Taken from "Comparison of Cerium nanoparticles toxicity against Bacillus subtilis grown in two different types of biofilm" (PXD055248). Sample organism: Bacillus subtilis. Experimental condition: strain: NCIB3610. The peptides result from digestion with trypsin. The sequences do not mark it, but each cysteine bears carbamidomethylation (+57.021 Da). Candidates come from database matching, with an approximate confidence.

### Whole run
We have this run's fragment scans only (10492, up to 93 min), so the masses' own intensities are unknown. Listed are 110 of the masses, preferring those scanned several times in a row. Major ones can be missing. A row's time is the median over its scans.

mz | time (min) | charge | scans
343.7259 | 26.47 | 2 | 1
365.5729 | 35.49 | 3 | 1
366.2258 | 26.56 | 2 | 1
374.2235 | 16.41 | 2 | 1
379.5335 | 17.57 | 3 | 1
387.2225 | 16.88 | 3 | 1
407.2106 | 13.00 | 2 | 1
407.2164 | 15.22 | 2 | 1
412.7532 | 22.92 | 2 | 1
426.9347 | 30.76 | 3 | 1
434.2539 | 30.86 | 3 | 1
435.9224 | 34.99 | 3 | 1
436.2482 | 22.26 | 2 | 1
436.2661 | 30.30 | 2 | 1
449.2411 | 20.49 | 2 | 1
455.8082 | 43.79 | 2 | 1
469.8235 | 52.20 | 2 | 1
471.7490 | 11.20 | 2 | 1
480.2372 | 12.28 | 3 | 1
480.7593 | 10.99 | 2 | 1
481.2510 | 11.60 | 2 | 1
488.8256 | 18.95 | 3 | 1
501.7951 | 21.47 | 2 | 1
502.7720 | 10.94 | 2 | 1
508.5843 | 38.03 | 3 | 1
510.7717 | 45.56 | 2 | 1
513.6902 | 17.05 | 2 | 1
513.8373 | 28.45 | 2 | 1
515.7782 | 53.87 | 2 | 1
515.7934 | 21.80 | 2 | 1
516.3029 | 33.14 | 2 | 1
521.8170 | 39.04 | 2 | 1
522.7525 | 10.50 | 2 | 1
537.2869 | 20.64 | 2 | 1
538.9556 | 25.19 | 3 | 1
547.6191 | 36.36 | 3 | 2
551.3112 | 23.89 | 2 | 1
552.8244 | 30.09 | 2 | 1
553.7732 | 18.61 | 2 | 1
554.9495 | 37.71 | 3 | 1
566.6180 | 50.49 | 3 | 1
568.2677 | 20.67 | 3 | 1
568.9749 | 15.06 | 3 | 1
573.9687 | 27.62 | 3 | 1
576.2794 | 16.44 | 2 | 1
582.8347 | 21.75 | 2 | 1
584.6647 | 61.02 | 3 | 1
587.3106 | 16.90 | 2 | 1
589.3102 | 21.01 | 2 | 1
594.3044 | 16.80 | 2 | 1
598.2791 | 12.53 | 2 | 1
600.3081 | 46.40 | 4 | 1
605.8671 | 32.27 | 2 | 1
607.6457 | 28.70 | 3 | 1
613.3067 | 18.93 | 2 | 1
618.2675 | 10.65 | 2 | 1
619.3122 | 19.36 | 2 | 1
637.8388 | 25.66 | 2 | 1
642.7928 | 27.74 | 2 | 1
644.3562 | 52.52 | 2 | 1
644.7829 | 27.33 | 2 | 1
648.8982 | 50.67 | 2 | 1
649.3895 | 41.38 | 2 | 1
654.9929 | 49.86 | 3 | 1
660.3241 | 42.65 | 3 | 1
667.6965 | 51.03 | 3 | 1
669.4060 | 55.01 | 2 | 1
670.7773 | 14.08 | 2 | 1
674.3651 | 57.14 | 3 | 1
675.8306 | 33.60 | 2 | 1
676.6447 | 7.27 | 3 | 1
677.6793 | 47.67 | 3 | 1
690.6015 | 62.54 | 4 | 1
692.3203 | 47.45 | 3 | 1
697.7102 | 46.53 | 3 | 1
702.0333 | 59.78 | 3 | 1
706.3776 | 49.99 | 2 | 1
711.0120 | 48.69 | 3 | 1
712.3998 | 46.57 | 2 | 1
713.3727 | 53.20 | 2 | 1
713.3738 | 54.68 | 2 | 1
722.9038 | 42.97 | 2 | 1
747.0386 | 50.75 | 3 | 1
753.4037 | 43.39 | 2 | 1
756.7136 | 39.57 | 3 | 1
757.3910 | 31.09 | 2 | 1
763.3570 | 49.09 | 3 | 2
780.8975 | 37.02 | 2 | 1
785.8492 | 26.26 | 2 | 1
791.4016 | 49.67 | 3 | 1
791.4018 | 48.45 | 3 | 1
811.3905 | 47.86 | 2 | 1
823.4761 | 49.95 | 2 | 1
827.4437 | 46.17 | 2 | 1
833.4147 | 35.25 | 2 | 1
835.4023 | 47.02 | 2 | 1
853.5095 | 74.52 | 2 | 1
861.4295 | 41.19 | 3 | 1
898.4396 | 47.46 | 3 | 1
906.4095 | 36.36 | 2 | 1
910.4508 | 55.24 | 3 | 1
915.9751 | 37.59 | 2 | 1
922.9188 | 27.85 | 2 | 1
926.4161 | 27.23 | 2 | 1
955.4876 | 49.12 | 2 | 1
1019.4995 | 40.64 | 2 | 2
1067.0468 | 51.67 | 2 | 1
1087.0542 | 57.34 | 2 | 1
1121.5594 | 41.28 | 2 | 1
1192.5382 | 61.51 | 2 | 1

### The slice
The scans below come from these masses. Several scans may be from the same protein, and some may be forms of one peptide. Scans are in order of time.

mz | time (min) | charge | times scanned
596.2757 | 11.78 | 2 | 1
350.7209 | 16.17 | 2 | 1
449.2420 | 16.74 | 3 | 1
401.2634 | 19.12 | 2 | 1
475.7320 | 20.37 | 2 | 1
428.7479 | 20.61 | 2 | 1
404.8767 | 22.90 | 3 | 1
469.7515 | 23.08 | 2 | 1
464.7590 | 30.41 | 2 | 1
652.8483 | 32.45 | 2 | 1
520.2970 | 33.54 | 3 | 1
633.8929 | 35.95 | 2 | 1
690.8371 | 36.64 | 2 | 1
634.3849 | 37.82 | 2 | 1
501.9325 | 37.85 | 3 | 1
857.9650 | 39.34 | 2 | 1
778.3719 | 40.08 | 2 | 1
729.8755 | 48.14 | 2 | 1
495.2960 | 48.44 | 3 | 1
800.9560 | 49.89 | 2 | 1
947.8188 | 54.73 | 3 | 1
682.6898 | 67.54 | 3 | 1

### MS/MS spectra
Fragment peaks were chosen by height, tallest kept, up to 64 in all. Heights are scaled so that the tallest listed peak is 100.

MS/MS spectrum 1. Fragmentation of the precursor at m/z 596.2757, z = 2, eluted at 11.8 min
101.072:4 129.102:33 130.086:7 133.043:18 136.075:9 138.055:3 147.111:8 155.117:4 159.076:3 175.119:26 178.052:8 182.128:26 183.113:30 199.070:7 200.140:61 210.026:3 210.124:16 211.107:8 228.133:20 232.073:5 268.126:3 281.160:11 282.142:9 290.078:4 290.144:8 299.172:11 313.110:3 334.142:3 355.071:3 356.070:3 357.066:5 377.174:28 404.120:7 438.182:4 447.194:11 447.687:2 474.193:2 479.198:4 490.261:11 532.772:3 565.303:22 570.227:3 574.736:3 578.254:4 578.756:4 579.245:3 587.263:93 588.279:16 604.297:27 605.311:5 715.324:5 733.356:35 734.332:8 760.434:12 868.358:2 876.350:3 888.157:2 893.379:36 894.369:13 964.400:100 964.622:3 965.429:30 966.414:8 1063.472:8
Candidate: QVACENISDR (prob. 99%)
Protein: 2-oxoisovalerate dehydrogenase subunit alpha (bfmBAA, P37940)
Assignments: 101.07 a1, 133.04 immonium C(cam), 175.12 y1, 200.14 a2, 210.12 b2-H2O, 211.11 b2-NH3, 228.13 b2, 232.07 int AC, 281.16 b3-H2O, 282.14 b3-NH3, 290.08 int CE, 290.14 y2, 299.17 b3, 377.17 y3, 404.12 int CEN, 438.18 y7-H2O^2+, 447.19 y7^2+, 474.19 y8-NH3^2+, 490.26 y4, 570.23 b5-H2O, 587.26 parent-H2O^2+, 604.30 y5, 715.32 y6-H2O, 733.36 y6, 876.35 y7-NH3, 893.38 y7, 964.40 y8, 1063.47 y9

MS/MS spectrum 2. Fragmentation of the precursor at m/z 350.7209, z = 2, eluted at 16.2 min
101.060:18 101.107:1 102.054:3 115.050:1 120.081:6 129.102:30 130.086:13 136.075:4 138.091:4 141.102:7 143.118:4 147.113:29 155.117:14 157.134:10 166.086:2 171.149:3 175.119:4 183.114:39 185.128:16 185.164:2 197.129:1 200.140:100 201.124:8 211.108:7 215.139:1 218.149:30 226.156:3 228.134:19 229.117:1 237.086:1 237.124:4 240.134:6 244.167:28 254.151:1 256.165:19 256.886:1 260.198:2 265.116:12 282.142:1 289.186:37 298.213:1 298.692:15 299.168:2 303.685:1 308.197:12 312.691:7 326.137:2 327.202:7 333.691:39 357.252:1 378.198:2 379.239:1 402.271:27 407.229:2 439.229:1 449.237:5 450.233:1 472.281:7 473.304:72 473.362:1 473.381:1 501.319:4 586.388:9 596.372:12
Candidate: NLALAAK (prob. 99%)
Protein: Large ribosomal subunit protein uL10 (rplJ, P42923)
Assignments: 101.11 immonium K, 129.10 y1-H2O, 130.09 y1-NH3, 147.11 y1, 157.13 int LA-CO, 185.13 int LA, 200.14 a2, 201.12 y2-NH3, 211.11 b2-NH3, 218.15 y2, 228.13 b2, 256.17 int ALA, 282.14 b3-NH3, 289.19 y3, 298.21 int LAL, 299.17 b3, 327.20 int ALAA, 402.27 y4, 473.30 y5, 586.39 y6

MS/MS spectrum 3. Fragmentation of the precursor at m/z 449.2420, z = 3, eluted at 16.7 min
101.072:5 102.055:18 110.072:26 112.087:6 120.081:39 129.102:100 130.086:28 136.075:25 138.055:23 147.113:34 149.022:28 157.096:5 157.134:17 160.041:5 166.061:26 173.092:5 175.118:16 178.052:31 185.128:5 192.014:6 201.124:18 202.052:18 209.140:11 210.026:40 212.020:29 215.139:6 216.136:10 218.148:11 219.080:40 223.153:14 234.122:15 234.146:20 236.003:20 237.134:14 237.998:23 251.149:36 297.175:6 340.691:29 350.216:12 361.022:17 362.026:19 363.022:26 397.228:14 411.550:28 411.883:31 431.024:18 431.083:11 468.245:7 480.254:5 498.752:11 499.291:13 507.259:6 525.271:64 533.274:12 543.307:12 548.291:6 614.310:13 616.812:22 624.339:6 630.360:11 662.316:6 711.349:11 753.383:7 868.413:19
Candidate: IHVKDEVGSFSK (prob. 99%)
Protein: Homoserine dehydrogenase (hom, P19582)
Assignments: 102.06 immonium E, 110.07 immonium H, 120.08 immonium F, 129.10 y1-H2O, 130.09 y1-NH3, 147.11 y1, 216.14 y2-H2O, 223.15 a2, 234.15 y2, 251.15 b2, 297.18 b5^2+, 350.22 b3, 411.55 y11^3+, 411.88 y11^3+ 13C, 468.25 y4, 480.25 int HVKD, 498.75 y9^2+, 507.26 y5-H2O, 525.27 y5, 548.29 y10^2+, 616.81 y11^2+, 624.34 y6, 753.38 y7, 868.41 y8

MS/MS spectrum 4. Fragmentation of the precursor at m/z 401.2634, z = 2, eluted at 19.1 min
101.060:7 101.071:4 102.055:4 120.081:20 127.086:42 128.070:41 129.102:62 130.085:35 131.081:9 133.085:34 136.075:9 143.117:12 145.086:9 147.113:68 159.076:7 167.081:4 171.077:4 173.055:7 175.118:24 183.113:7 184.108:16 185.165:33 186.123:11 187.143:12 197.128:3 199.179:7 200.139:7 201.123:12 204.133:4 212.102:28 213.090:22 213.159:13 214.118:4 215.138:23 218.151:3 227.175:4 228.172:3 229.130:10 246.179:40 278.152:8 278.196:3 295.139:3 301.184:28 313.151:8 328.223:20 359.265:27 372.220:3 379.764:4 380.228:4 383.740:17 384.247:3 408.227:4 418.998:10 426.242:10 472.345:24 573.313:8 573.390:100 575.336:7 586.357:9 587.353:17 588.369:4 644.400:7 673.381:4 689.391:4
Candidate: KATAALVK (prob. 70%)
Protein: Phage tail protein (J5227_21635, A0A8I2B7F2), if the peptide is right
Assignments: 129.10 y1-H2O, 130.09 y1-NH3, 147.11 y1, 183.11 b2-NH3, 200.14 b2, 246.18 y2, 301.18 b3, 359.27 y3, 372.22 b4, 426.24 b5-NH3

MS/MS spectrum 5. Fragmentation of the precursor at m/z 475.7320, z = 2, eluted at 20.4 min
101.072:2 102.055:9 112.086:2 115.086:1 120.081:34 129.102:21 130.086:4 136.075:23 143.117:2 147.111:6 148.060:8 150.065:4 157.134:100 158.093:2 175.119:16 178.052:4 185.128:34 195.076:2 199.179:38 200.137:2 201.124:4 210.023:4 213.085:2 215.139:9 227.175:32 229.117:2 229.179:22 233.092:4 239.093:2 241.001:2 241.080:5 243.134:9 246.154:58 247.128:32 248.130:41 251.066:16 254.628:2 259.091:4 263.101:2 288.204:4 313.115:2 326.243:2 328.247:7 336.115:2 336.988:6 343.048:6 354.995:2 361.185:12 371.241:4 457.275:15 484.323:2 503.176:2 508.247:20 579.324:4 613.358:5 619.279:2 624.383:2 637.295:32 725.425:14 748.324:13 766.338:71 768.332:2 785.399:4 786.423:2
Candidate: ALEEFDAR (prob. 99%)
Protein: Phosphopentomutase (drm, P46353)
Assignments: 102.06 immonium E, 112.09 immonium R-NH3, 120.08 immonium F, 157.13 a2, 158.09 y1-NH3, 175.12 y1, 185.13 b2, 215.14 int LE-CO, 241.08 int EE-H2O, 243.13 int LE, 246.15 y2, 254.63 y4^2+, 259.09 int EE, 263.10 int FD, 361.19 y3, 508.25 y4, 619.28 y5-H2O, 637.30 y5, 748.32 y6-H2O, 766.34 y6

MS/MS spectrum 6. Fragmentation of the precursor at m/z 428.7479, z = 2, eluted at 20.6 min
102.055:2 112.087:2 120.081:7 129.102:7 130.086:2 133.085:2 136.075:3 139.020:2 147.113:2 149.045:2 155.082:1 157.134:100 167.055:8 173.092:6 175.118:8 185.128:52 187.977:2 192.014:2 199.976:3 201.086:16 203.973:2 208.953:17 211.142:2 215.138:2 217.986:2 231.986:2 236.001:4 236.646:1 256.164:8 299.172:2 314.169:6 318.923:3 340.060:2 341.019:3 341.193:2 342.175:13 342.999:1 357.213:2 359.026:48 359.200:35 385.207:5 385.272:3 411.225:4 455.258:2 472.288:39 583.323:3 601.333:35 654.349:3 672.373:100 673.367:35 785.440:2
Candidate: ALAELPSR (prob. 99%)
Protein: Large ribosomal subunit protein uL10 (rplJ, P42923)
Assignments: 102.06 immonium E, 112.09 immonium R-NH3, 157.13 a2, 173.09 int AE-CO, 175.12 y1, 185.13 b2, 201.09 int AE, 211.14 int LP, 236.65 y4^2+, 256.16 b3, 314.17 int LAE, 341.19 y3-H2O, 342.18 y3-NH3, 357.21 a4, 359.20 y3, 385.21 b4, 411.23 int AELP, 455.26 y4-NH3, 472.29 y4, 583.32 y5-H2O, 601.33 y5, 654.35 y6-H2O, 672.37 y6, 785.44 y7

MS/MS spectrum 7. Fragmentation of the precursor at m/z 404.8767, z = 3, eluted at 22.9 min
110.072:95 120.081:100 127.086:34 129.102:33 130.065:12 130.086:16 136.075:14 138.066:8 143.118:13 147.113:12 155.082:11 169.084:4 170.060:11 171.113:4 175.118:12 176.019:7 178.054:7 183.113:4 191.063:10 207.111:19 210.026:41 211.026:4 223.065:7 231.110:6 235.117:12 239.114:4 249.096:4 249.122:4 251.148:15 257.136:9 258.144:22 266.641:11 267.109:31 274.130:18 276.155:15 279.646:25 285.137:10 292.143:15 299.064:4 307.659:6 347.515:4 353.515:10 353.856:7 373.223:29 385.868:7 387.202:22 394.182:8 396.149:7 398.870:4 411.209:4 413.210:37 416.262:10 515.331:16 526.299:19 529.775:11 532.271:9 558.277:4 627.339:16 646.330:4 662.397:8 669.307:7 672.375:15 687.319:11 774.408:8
Candidate: GPHFFTLHEK (prob. 99%)
Protein: Metalloregulation DNA-binding stress protein (mrgA, P37960)
Assignments: 110.07 immonium H, 120.08 immonium F, 127.09 a2, 129.10 y1-H2O, 130.09 y1-NH3, 147.11 y1, 155.08 b2, 207.11 y3^2+, 235.12 int PH, 239.11 int HE-CO, 249.10 int HE-H2O, 249.12 int FT, 251.15 int LH, 258.14 y2-H2O, 267.11 int HE, 274.13 b3-H2O, 276.16 y2, 285.14 int HF, 292.14 b3, 385.87 y9^3+, 398.87 parent-H2O^3+, 413.21 y3, 526.30 y4, 529.78 y8^2+, 627.34 y5, 669.31 b6-H2O, 687.32 b6, 774.41 y6

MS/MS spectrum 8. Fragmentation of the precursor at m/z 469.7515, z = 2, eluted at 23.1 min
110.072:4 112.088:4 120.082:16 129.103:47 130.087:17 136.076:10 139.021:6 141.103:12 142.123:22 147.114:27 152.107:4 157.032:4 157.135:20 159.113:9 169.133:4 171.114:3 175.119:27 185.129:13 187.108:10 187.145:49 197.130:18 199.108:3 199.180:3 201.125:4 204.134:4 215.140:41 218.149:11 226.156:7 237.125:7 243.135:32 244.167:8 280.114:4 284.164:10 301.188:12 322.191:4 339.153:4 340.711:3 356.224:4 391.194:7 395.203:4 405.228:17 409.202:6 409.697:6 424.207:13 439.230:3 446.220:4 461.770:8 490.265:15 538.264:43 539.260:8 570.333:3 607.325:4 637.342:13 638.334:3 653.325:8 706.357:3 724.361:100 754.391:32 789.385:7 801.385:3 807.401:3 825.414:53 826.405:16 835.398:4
Candidate: ITSVFSER (prob. 99%)
Protein: Homoserine dehydrogenase (hom, P19582)
Assignments: 112.09 immonium R-NH3, 120.08 immonium F, 159.11 int SV-CO, 175.12 y1, 187.11 int SV, 187.15 a2, 197.13 b2-H2O, 215.14 b2, 284.16 b3-H2O, 391.19 y3, 538.26 y4, 706.36 y6-H2O, 724.36 y6, 807.40 y7-H2O, 825.41 y7

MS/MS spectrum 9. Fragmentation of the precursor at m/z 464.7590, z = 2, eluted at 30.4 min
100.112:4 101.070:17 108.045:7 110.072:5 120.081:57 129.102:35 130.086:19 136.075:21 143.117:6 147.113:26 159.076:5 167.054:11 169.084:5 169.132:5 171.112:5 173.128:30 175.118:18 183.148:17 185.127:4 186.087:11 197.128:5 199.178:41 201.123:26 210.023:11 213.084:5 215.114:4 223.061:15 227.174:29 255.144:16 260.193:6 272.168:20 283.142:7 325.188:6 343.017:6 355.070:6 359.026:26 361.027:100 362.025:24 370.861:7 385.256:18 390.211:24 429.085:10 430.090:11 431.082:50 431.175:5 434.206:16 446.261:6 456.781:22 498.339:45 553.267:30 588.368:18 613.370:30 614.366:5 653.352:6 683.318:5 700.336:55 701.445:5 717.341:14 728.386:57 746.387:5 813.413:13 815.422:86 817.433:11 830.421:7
Candidate: LSDDLLPR (prob. 99%)
Protein: Sulfite reductase [NADPH] hemoprotein beta-component (cysI, O32213)
Assignments: 173.13 a2, 175.12 y1, 201.12 b2, 255.14 y2-NH3, 272.17 y2, 385.26 y3, 431.18 b4, 498.34 y4, 613.37 y5, 728.39 y6, 815.42 y7

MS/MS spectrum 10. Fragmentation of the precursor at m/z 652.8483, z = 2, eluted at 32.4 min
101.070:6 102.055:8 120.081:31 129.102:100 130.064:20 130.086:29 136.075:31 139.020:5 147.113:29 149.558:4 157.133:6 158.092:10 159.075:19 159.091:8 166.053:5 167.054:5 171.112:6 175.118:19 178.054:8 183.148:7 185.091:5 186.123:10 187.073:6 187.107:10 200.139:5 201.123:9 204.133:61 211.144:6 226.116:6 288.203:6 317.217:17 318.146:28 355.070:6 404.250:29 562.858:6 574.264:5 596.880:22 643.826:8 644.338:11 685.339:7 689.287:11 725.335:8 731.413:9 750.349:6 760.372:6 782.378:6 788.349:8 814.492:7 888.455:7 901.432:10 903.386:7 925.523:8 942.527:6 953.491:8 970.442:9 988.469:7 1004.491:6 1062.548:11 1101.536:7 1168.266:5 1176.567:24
Candidate: KDCGLDVISIGK (prob. 99%)
Protein: Phosphopentomutase (drm, P46353)
Assignments: 129.10 y1-H2O, 130.09 y1-NH3, 147.11 y1, 186.12 y2-H2O, 187.11 y2-NH3, 204.13 y2, 226.12 b2-H2O, 317.22 y3, 404.25 y4, 574.26 b5, 643.83 parent-H2O^2+, 644.34 parent-NH3^2+, 689.29 b6, 731.41 y7, 788.35 b7, 901.43 b8, 970.44 b9-H2O, 988.47 b9, 1101.54 b10, 1176.57 y11

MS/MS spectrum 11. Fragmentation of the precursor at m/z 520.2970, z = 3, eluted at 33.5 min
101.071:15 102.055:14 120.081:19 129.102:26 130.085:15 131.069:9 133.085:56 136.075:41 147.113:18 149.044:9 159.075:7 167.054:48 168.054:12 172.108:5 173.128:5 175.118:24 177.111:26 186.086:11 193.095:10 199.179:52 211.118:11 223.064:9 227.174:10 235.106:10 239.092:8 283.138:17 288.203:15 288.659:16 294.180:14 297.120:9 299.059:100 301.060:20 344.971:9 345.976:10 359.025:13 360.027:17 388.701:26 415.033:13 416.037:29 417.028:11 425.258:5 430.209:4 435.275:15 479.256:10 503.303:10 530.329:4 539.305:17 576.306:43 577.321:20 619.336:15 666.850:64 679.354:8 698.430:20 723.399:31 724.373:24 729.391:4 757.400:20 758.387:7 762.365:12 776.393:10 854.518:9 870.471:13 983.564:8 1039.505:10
Candidate: IIARPFVGEPGQFK (prob. 99%)
Protein: Phosphopentomutase (drm, P46353)
Assignments: 101.07 immonium Q, 102.06 immonium E, 120.08 immonium F, 129.10 y1-H2O, 130.09 y1-NH3, 147.11 y1, 199.18 a2, 227.17 b2, 283.14 int PGQ, 288.66 y5^2+, 294.18 y2, 430.21 int PGQF, 479.26 y4, 576.31 y5, 666.85 y12^2+, 698.43 b6, 723.40 y13^2+, 762.37 y7, 854.52 b8, 983.56 b9

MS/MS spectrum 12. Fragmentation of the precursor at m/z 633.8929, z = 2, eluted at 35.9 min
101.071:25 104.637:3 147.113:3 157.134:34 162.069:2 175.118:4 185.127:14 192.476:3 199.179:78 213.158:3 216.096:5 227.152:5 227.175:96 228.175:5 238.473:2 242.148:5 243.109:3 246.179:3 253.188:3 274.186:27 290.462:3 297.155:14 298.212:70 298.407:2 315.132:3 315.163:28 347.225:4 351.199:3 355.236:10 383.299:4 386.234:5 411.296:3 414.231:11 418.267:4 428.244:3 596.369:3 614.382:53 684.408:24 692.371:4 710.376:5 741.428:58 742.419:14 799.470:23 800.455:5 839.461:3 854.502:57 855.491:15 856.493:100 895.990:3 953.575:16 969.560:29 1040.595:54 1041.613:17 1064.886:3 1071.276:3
Candidate: LLAIGGQPVATVK (prob. 99%)
Protein: Metalloregulation DNA-binding stress protein (mrgA, P37960)
Assignments: 101.07 immonium Q, 147.11 y1, 157.13 int LA-CO, 185.13 int LA, 199.18 a2, 227.18 b2, 242.15 int AIG, 243.11 int GGQ, 246.18 y2, 298.21 b3, 347.23 y3, 355.24 int LAIG, 383.30 a4, 411.30 b4, 418.27 y4, 596.37 y6-H2O, 614.38 y6, 799.47 y8, 839.46 y9-NH3, 856.49 y9, 969.56 y10, 1040.60 y11
Another precursor seems to contribute: VSQVLGPVVDVR, 2+, precursor 634.37. Ions: 175.12 y1, 274.19 y2, 315.16 b3, 414.23 b4, 741.43 y7, 854.50 y8, 953.58 y9

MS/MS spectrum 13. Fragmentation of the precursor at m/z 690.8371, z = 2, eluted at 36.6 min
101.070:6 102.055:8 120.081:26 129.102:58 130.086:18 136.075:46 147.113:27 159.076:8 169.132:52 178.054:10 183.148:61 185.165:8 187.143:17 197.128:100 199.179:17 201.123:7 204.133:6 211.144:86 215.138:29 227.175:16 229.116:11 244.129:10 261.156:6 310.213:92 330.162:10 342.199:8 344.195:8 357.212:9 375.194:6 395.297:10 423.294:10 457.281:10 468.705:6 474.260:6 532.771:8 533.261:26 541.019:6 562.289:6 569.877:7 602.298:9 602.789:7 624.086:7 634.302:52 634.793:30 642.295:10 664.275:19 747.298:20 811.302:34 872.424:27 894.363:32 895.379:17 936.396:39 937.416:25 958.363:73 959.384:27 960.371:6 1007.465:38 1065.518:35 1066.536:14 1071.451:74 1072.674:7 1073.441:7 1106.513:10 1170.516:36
Candidate: LPVIFM[Oxidation]CENNK (prob. 99%)
Protein: 2-oxoisovalerate dehydrogenase subunit alpha (bfmBAA, P37940)
Assignments: 102.06 immonium E, 120.08 immonium F, 129.10 y1-H2O, 130.09 y1-NH3, 147.11 y1, 169.13 int PV-CO, 183.15 a2, 197.13 int PV, 211.14 b2, 244.13 y2-NH3, 261.16 y2, 310.21 b3, 375.19 y3, 423.29 b4, 457.28 int PVIF, 634.30 y10^2+, 664.28 y5, 811.30 y6, 958.36 y7, 1007.47 y8-CH4SO, 1071.45 y8, 1170.52 y9

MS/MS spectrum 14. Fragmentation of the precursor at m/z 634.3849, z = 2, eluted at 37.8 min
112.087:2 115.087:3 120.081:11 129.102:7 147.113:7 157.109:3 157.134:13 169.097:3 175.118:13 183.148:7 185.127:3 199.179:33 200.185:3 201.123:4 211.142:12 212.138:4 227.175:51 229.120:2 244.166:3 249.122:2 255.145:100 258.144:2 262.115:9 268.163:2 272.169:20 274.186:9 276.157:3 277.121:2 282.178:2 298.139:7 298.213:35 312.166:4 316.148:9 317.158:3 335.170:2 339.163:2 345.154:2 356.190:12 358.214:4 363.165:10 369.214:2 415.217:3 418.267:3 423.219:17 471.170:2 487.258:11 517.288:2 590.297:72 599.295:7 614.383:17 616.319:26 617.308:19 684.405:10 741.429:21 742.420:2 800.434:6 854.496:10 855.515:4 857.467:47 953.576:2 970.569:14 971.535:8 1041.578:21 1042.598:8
Compared with scan 12, the neutral mass is about 0.98 Da heavier. The peaks in common include scan 12's b2, b3, y1, y4 and y6. Shifted by that mass: scan 12's y9 to 857.47, y11 to 1041.58.
Candidate: LLAIGGQ[Deamidated]PVATVK (prob. 95%)
Protein: Metalloregulation DNA-binding stress protein (mrgA, P37960)
Assignments: 129.10 y1-H2O, 147.11 y1, 199.18 a2, 227.18 b2, 268.16 int PVA, 298.21 b3, 369.21 int PVAT, 418.27 y4, 614.38 y6, 857.47 y9, 970.57 y10, 1041.58 y11

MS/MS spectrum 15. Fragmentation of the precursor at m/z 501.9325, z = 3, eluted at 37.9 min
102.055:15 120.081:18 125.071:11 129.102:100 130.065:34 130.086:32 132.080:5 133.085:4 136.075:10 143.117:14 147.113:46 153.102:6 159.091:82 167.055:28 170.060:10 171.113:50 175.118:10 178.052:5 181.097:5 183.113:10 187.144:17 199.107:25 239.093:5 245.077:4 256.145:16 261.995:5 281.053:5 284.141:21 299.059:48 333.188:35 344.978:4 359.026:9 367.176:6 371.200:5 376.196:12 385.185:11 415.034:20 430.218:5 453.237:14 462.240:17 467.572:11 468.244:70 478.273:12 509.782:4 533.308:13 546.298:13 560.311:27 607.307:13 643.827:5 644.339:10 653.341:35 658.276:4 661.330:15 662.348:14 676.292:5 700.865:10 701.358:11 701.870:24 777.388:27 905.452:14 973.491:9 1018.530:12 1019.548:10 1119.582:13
Candidate: TPWTLKDETVWK (prob. 99%)
Protein: Immunity protein SdpI (sdpI, O32241)
Assignments: 102.06 immonium E, 129.10 y1-H2O, 130.09 y1-NH3, 147.11 y1, 159.09 immonium W, 171.11 a2, 181.10 b2-H2O, 199.11 b2, 333.19 y2, 367.18 b3-H2O, 385.19 b3, 453.24 y7^2+, 509.78 y8^2+, 533.31 y4, 560.31 y9^2+, 644.34 y5-H2O, 653.34 y10^2+, 662.35 y5, 701.87 y11^2+, 777.39 y6

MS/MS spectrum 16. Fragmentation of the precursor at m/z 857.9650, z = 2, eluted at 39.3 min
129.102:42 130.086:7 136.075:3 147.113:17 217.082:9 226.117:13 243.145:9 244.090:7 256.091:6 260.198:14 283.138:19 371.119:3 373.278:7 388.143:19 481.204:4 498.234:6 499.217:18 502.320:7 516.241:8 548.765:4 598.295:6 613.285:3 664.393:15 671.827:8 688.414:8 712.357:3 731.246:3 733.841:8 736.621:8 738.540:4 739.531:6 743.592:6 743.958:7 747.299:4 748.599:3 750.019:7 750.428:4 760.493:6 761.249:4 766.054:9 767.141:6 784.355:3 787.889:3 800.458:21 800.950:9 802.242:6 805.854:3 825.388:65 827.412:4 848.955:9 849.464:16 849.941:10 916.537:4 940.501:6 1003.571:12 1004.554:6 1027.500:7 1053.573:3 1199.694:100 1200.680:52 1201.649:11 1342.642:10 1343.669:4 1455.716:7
Candidate: DTGNKPVSLDSVELIK (prob. 99%)
Protein: General stress protein Ctc (ctc, P14194)
Assignments: 129.10 y1-H2O, 130.09 y1-NH3, 147.11 y1, 217.08 b2, 243.15 int NK, 256.09 b3-H2O, 260.20 y2, 371.12 b4-NH3, 373.28 y3, 388.14 b4, 498.23 b5-H2O, 499.22 b5-NH3, 502.32 y4, 516.24 b5, 548.77 b11-H2O^2+, 598.30 b12-H2O^2+, 613.29 b6, 664.39 y12^2+, 671.83 b13^2+, 688.41 y6, 712.36 b7, 800.46 y15^2+, 848.96 parent-H2O^2+, 849.46 parent-NH3^2+, 916.54 y8, 1003.57 y9, 1027.50 b10, 1199.69 y11, 1342.64 b13, 1455.72 b14

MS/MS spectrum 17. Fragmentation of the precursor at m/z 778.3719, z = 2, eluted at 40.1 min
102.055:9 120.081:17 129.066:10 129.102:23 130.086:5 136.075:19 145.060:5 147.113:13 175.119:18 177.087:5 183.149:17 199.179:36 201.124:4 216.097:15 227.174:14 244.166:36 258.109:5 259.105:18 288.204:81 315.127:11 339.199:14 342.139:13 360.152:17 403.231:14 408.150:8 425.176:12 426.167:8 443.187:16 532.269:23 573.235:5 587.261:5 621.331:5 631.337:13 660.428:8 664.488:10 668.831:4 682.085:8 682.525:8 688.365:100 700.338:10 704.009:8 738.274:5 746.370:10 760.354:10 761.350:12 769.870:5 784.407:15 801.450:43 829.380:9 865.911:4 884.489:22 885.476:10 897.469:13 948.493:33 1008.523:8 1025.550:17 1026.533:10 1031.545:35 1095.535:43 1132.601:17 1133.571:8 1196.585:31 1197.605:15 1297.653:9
Candidate: SGNTTFM[Oxidation]IGVEDIR (prob. 99%)
Protein: Cyclic di-AMP receptor A (darA, P37538)
Assignments: 102.06 immonium E, 120.08 immonium F, 145.06 b2, 175.12 y1, 216.10 int NT, 259.11 b3, 288.20 y2, 342.14 b4-H2O, 360.15 b4, 403.23 y3, 443.19 b5-H2O, 532.27 y4, 631.34 y5, 688.37 y6, 738.27 b7-NH3, 769.87 parent-NH3^2+, 784.41 y7-NH3, 801.45 y7, 884.49 y8-CH4SO, 948.49 y8, 1095.54 y9, 1132.60 y10-CH4SO, 1196.59 y10, 1297.65 y11

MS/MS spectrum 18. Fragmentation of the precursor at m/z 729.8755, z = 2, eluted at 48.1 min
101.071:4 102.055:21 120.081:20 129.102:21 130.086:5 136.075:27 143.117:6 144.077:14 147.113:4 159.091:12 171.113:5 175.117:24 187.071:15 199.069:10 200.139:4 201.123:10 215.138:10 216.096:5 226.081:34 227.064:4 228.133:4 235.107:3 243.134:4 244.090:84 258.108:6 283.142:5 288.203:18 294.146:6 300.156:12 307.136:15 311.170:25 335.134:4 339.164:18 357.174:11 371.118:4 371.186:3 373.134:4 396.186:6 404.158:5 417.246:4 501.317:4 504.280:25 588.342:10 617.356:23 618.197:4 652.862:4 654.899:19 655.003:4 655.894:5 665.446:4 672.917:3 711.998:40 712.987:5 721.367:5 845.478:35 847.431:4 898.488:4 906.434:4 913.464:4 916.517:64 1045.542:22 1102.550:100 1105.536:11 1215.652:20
Candidate: ENIGEADILSELR (prob. 99%)
Protein: Sulfite reductase [NADPH] hemoprotein beta-component (cysI, O32213)
Assignments: 102.06 a1, 143.12 int IG-CO, 171.11 int IG, 175.12 y1, 187.07 int GE, 200.14 int NI-CO, 201.12 int LS, 215.14 int EL-CO, 216.10 a2, 226.08 b2-H2O, 227.06 b2-NH3, 228.13 int NI, 243.13 int EL, 244.09 b2, 258.11 int GEA, 288.20 y2, 300.16 int IGE, 339.16 b3-H2O, 357.17 b3, 373.13 int GEAD, 396.19 b4-H2O, 417.25 y3, 504.28 y4, 617.36 y5, 721.37 parent-NH3^2+, 845.48 y7, 898.49 y8-H2O, 916.52 y8, 1045.54 y9, 1215.65 y11

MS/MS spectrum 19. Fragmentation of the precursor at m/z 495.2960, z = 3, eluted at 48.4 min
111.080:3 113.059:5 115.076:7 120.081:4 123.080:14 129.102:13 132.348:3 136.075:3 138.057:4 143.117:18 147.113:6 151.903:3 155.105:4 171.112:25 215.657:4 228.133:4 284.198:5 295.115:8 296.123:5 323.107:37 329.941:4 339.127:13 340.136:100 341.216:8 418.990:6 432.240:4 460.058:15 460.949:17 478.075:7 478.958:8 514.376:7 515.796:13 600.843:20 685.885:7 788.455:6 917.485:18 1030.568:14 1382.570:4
Candidate: LGLGLIEDIKGVEK (prob. 99%)
Protein: Phosphopentomutase (drm, P46353)
Assignments: 129.10 y1-H2O, 143.12 a2, 147.11 y1, 171.11 b2, 228.13 int GLG, 284.20 b3, 341.22 b4, 432.24 y4, 515.80 y9^2+, 600.84 y11^2+, 685.89 y13^2+, 788.46 y7, 917.49 y8, 1030.57 y9

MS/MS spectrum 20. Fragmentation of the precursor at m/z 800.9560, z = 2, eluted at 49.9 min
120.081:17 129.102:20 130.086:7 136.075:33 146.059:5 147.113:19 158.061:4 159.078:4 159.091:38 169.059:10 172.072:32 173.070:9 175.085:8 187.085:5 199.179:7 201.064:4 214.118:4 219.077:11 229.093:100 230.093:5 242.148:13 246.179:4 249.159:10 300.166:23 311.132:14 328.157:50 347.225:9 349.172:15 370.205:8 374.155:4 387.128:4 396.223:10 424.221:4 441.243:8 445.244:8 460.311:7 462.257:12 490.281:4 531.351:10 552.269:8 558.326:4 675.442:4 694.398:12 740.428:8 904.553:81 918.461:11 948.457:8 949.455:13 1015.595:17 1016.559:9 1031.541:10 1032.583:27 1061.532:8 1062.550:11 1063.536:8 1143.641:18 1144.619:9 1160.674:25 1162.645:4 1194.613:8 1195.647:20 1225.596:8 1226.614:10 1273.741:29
Candidate: NGGVLQQPLYALTVK (prob. 99%)
Protein: General stress protein Ctc (ctc, P14194)
Assignments: 129.10 y1-H2O, 130.09 y1-NH3, 136.08 immonium Y, 147.11 y1, 172.07 b2, 214.12 int GGV, 229.09 b3, 242.15 int LQ, 246.18 y2, 300.17 a4, 311.13 b4-NH3, 328.16 b4, 347.23 y3, 370.21 int LQQ, 424.22 b5-NH3, 441.24 b5, 445.24 int PLYA, 460.31 y4, 531.35 y5, 552.27 b6-NH3, 558.33 int PLYAL, 904.55 y8, 1015.60 y9-NH3, 1143.64 y10-NH3, 1160.67 y10, 1273.74 y11

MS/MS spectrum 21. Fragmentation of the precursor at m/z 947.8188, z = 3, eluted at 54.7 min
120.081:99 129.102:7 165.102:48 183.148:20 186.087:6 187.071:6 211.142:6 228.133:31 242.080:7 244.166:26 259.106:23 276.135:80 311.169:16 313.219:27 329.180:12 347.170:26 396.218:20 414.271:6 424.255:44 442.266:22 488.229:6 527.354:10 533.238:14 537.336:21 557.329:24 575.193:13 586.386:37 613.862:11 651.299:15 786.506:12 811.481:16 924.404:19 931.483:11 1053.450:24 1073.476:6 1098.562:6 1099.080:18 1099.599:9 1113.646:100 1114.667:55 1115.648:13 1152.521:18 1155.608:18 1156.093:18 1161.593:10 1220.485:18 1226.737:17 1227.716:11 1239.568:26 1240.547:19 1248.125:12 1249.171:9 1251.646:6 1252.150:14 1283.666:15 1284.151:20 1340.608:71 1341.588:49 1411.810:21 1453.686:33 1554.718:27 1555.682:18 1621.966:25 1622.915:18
Candidate: not identified

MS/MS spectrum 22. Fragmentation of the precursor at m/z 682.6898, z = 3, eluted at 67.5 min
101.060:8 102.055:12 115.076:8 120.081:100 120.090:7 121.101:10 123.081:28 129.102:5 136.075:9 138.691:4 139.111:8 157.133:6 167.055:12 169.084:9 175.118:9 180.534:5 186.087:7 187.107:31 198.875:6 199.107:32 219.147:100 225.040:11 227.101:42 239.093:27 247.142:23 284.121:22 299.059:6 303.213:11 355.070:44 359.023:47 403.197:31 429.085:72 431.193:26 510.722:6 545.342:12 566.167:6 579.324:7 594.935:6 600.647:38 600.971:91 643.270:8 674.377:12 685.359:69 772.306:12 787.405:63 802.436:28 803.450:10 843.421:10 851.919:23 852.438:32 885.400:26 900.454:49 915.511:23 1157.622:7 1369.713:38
Candidate: VFPEGFPDELLQELEKR (prob. 99%)
Protein: Phosphopentomutase (drm, P46353)
Assignments: 102.06 immonium E, 120.08 immonium F, 175.12 y1, 199.11 int PE-CO, 219.15 a2, 227.10 int PE, 247.14 b2, 284.12 int PEG, 303.21 y2, 545.34 y4, 579.32 y9^2+, 643.27 int PEGFPD, 674.38 y5, 685.36 y11^2+, 787.41 y13^2+, 802.44 y6, 843.42 y14-NH3^2+, 851.92 y14^2+, 900.45 y15^2+, 915.51 y7, 1157.62 y9, 1369.71 y11

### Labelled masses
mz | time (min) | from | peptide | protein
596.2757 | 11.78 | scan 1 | QVACENISDR | bfmBAA
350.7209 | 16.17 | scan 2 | NLALAAK | rplJ
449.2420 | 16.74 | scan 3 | IHVKDEVGSFSK | hom
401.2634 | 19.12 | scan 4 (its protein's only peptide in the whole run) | KATAALVK (uncertain) | Phage tail protein (A0A8I2B7F2), if the peptide is right (rests on one peptide)
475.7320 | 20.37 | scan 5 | ALEEFDAR | drm
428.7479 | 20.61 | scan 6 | ALAELPSR | rplJ
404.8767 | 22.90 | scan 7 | GPHFFTLHEK | mrgA
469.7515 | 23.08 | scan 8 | ITSVFSER | hom
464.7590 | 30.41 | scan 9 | LSDDLLPR | cysI
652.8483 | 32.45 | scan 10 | KDCGLDVISIGK | drm
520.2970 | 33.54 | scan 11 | IIARPFVGEPGQFK | drm
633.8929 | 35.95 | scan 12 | LLAIGGQPVATVK | mrgA
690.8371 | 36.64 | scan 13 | LPVIFM[Oxidation]CENNK | bfmBAA
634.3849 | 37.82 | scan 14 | LLAIGGQ[Deamidated]PVATVK | mrgA
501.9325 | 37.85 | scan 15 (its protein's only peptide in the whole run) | TPWTLKDETVWK | sdpI (rests on one peptide)
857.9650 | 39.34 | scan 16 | DTGNKPVSLDSVELIK | ctc
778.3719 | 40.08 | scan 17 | SGNTTFM[Oxidation]IGVEDIR | darA
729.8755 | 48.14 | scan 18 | ENIGEADILSELR | cysI
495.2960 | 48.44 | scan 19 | LGLGLIEDIKGVEK | drm
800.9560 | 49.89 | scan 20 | NGGVLQQPLYALTVK | ctc
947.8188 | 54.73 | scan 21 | unknown | -
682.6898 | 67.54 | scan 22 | VFPEGFPDELLQELEKR | drm

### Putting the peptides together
- Scans 1 and 13: 2 peptides of 2-oxoisovalerate dehydrogenase subunit alpha (bfmBAA, P37940). These scans cover residues 174-184 and 194-203 of its 330 residues.
- Scans 2 and 6: 2 peptides of Large ribosomal subunit protein uL10 (rplJ, P42923). These scans cover residues 125-132 and 149-155 of its 166 residues.
- Scans 3 and 8: 2 peptides of Homoserine dehydrogenase (hom, P19582). These scans cover residues 353-372 of its 433 residues.
- Scans 5, 10, 11, 19 and 22: 5 peptides of Phosphopentomutase (drm, P46353). These scans cover residues 54-67, 105-121, 196-209, 231-242 and 303-310 of its 394 residues.
- Scans 7, 12 and 14: 2 peptides of Metalloregulation DNA-binding stress protein (mrgA, P37960). These scans cover residues 40-49 and 68-80 of its 153 residues.
- Scans 9 and 18: 2 peptides of Sulfite reductase [NADPH] hemoprotein beta-component (cysI, O32213). These scans cover residues 174-181 and 522-534 of its 571 residues.
- Scans 16 and 20: 2 peptides of General stress protein Ctc (ctc, P14194). These scans cover residues 34-49 and 116-130 of its 204 residues.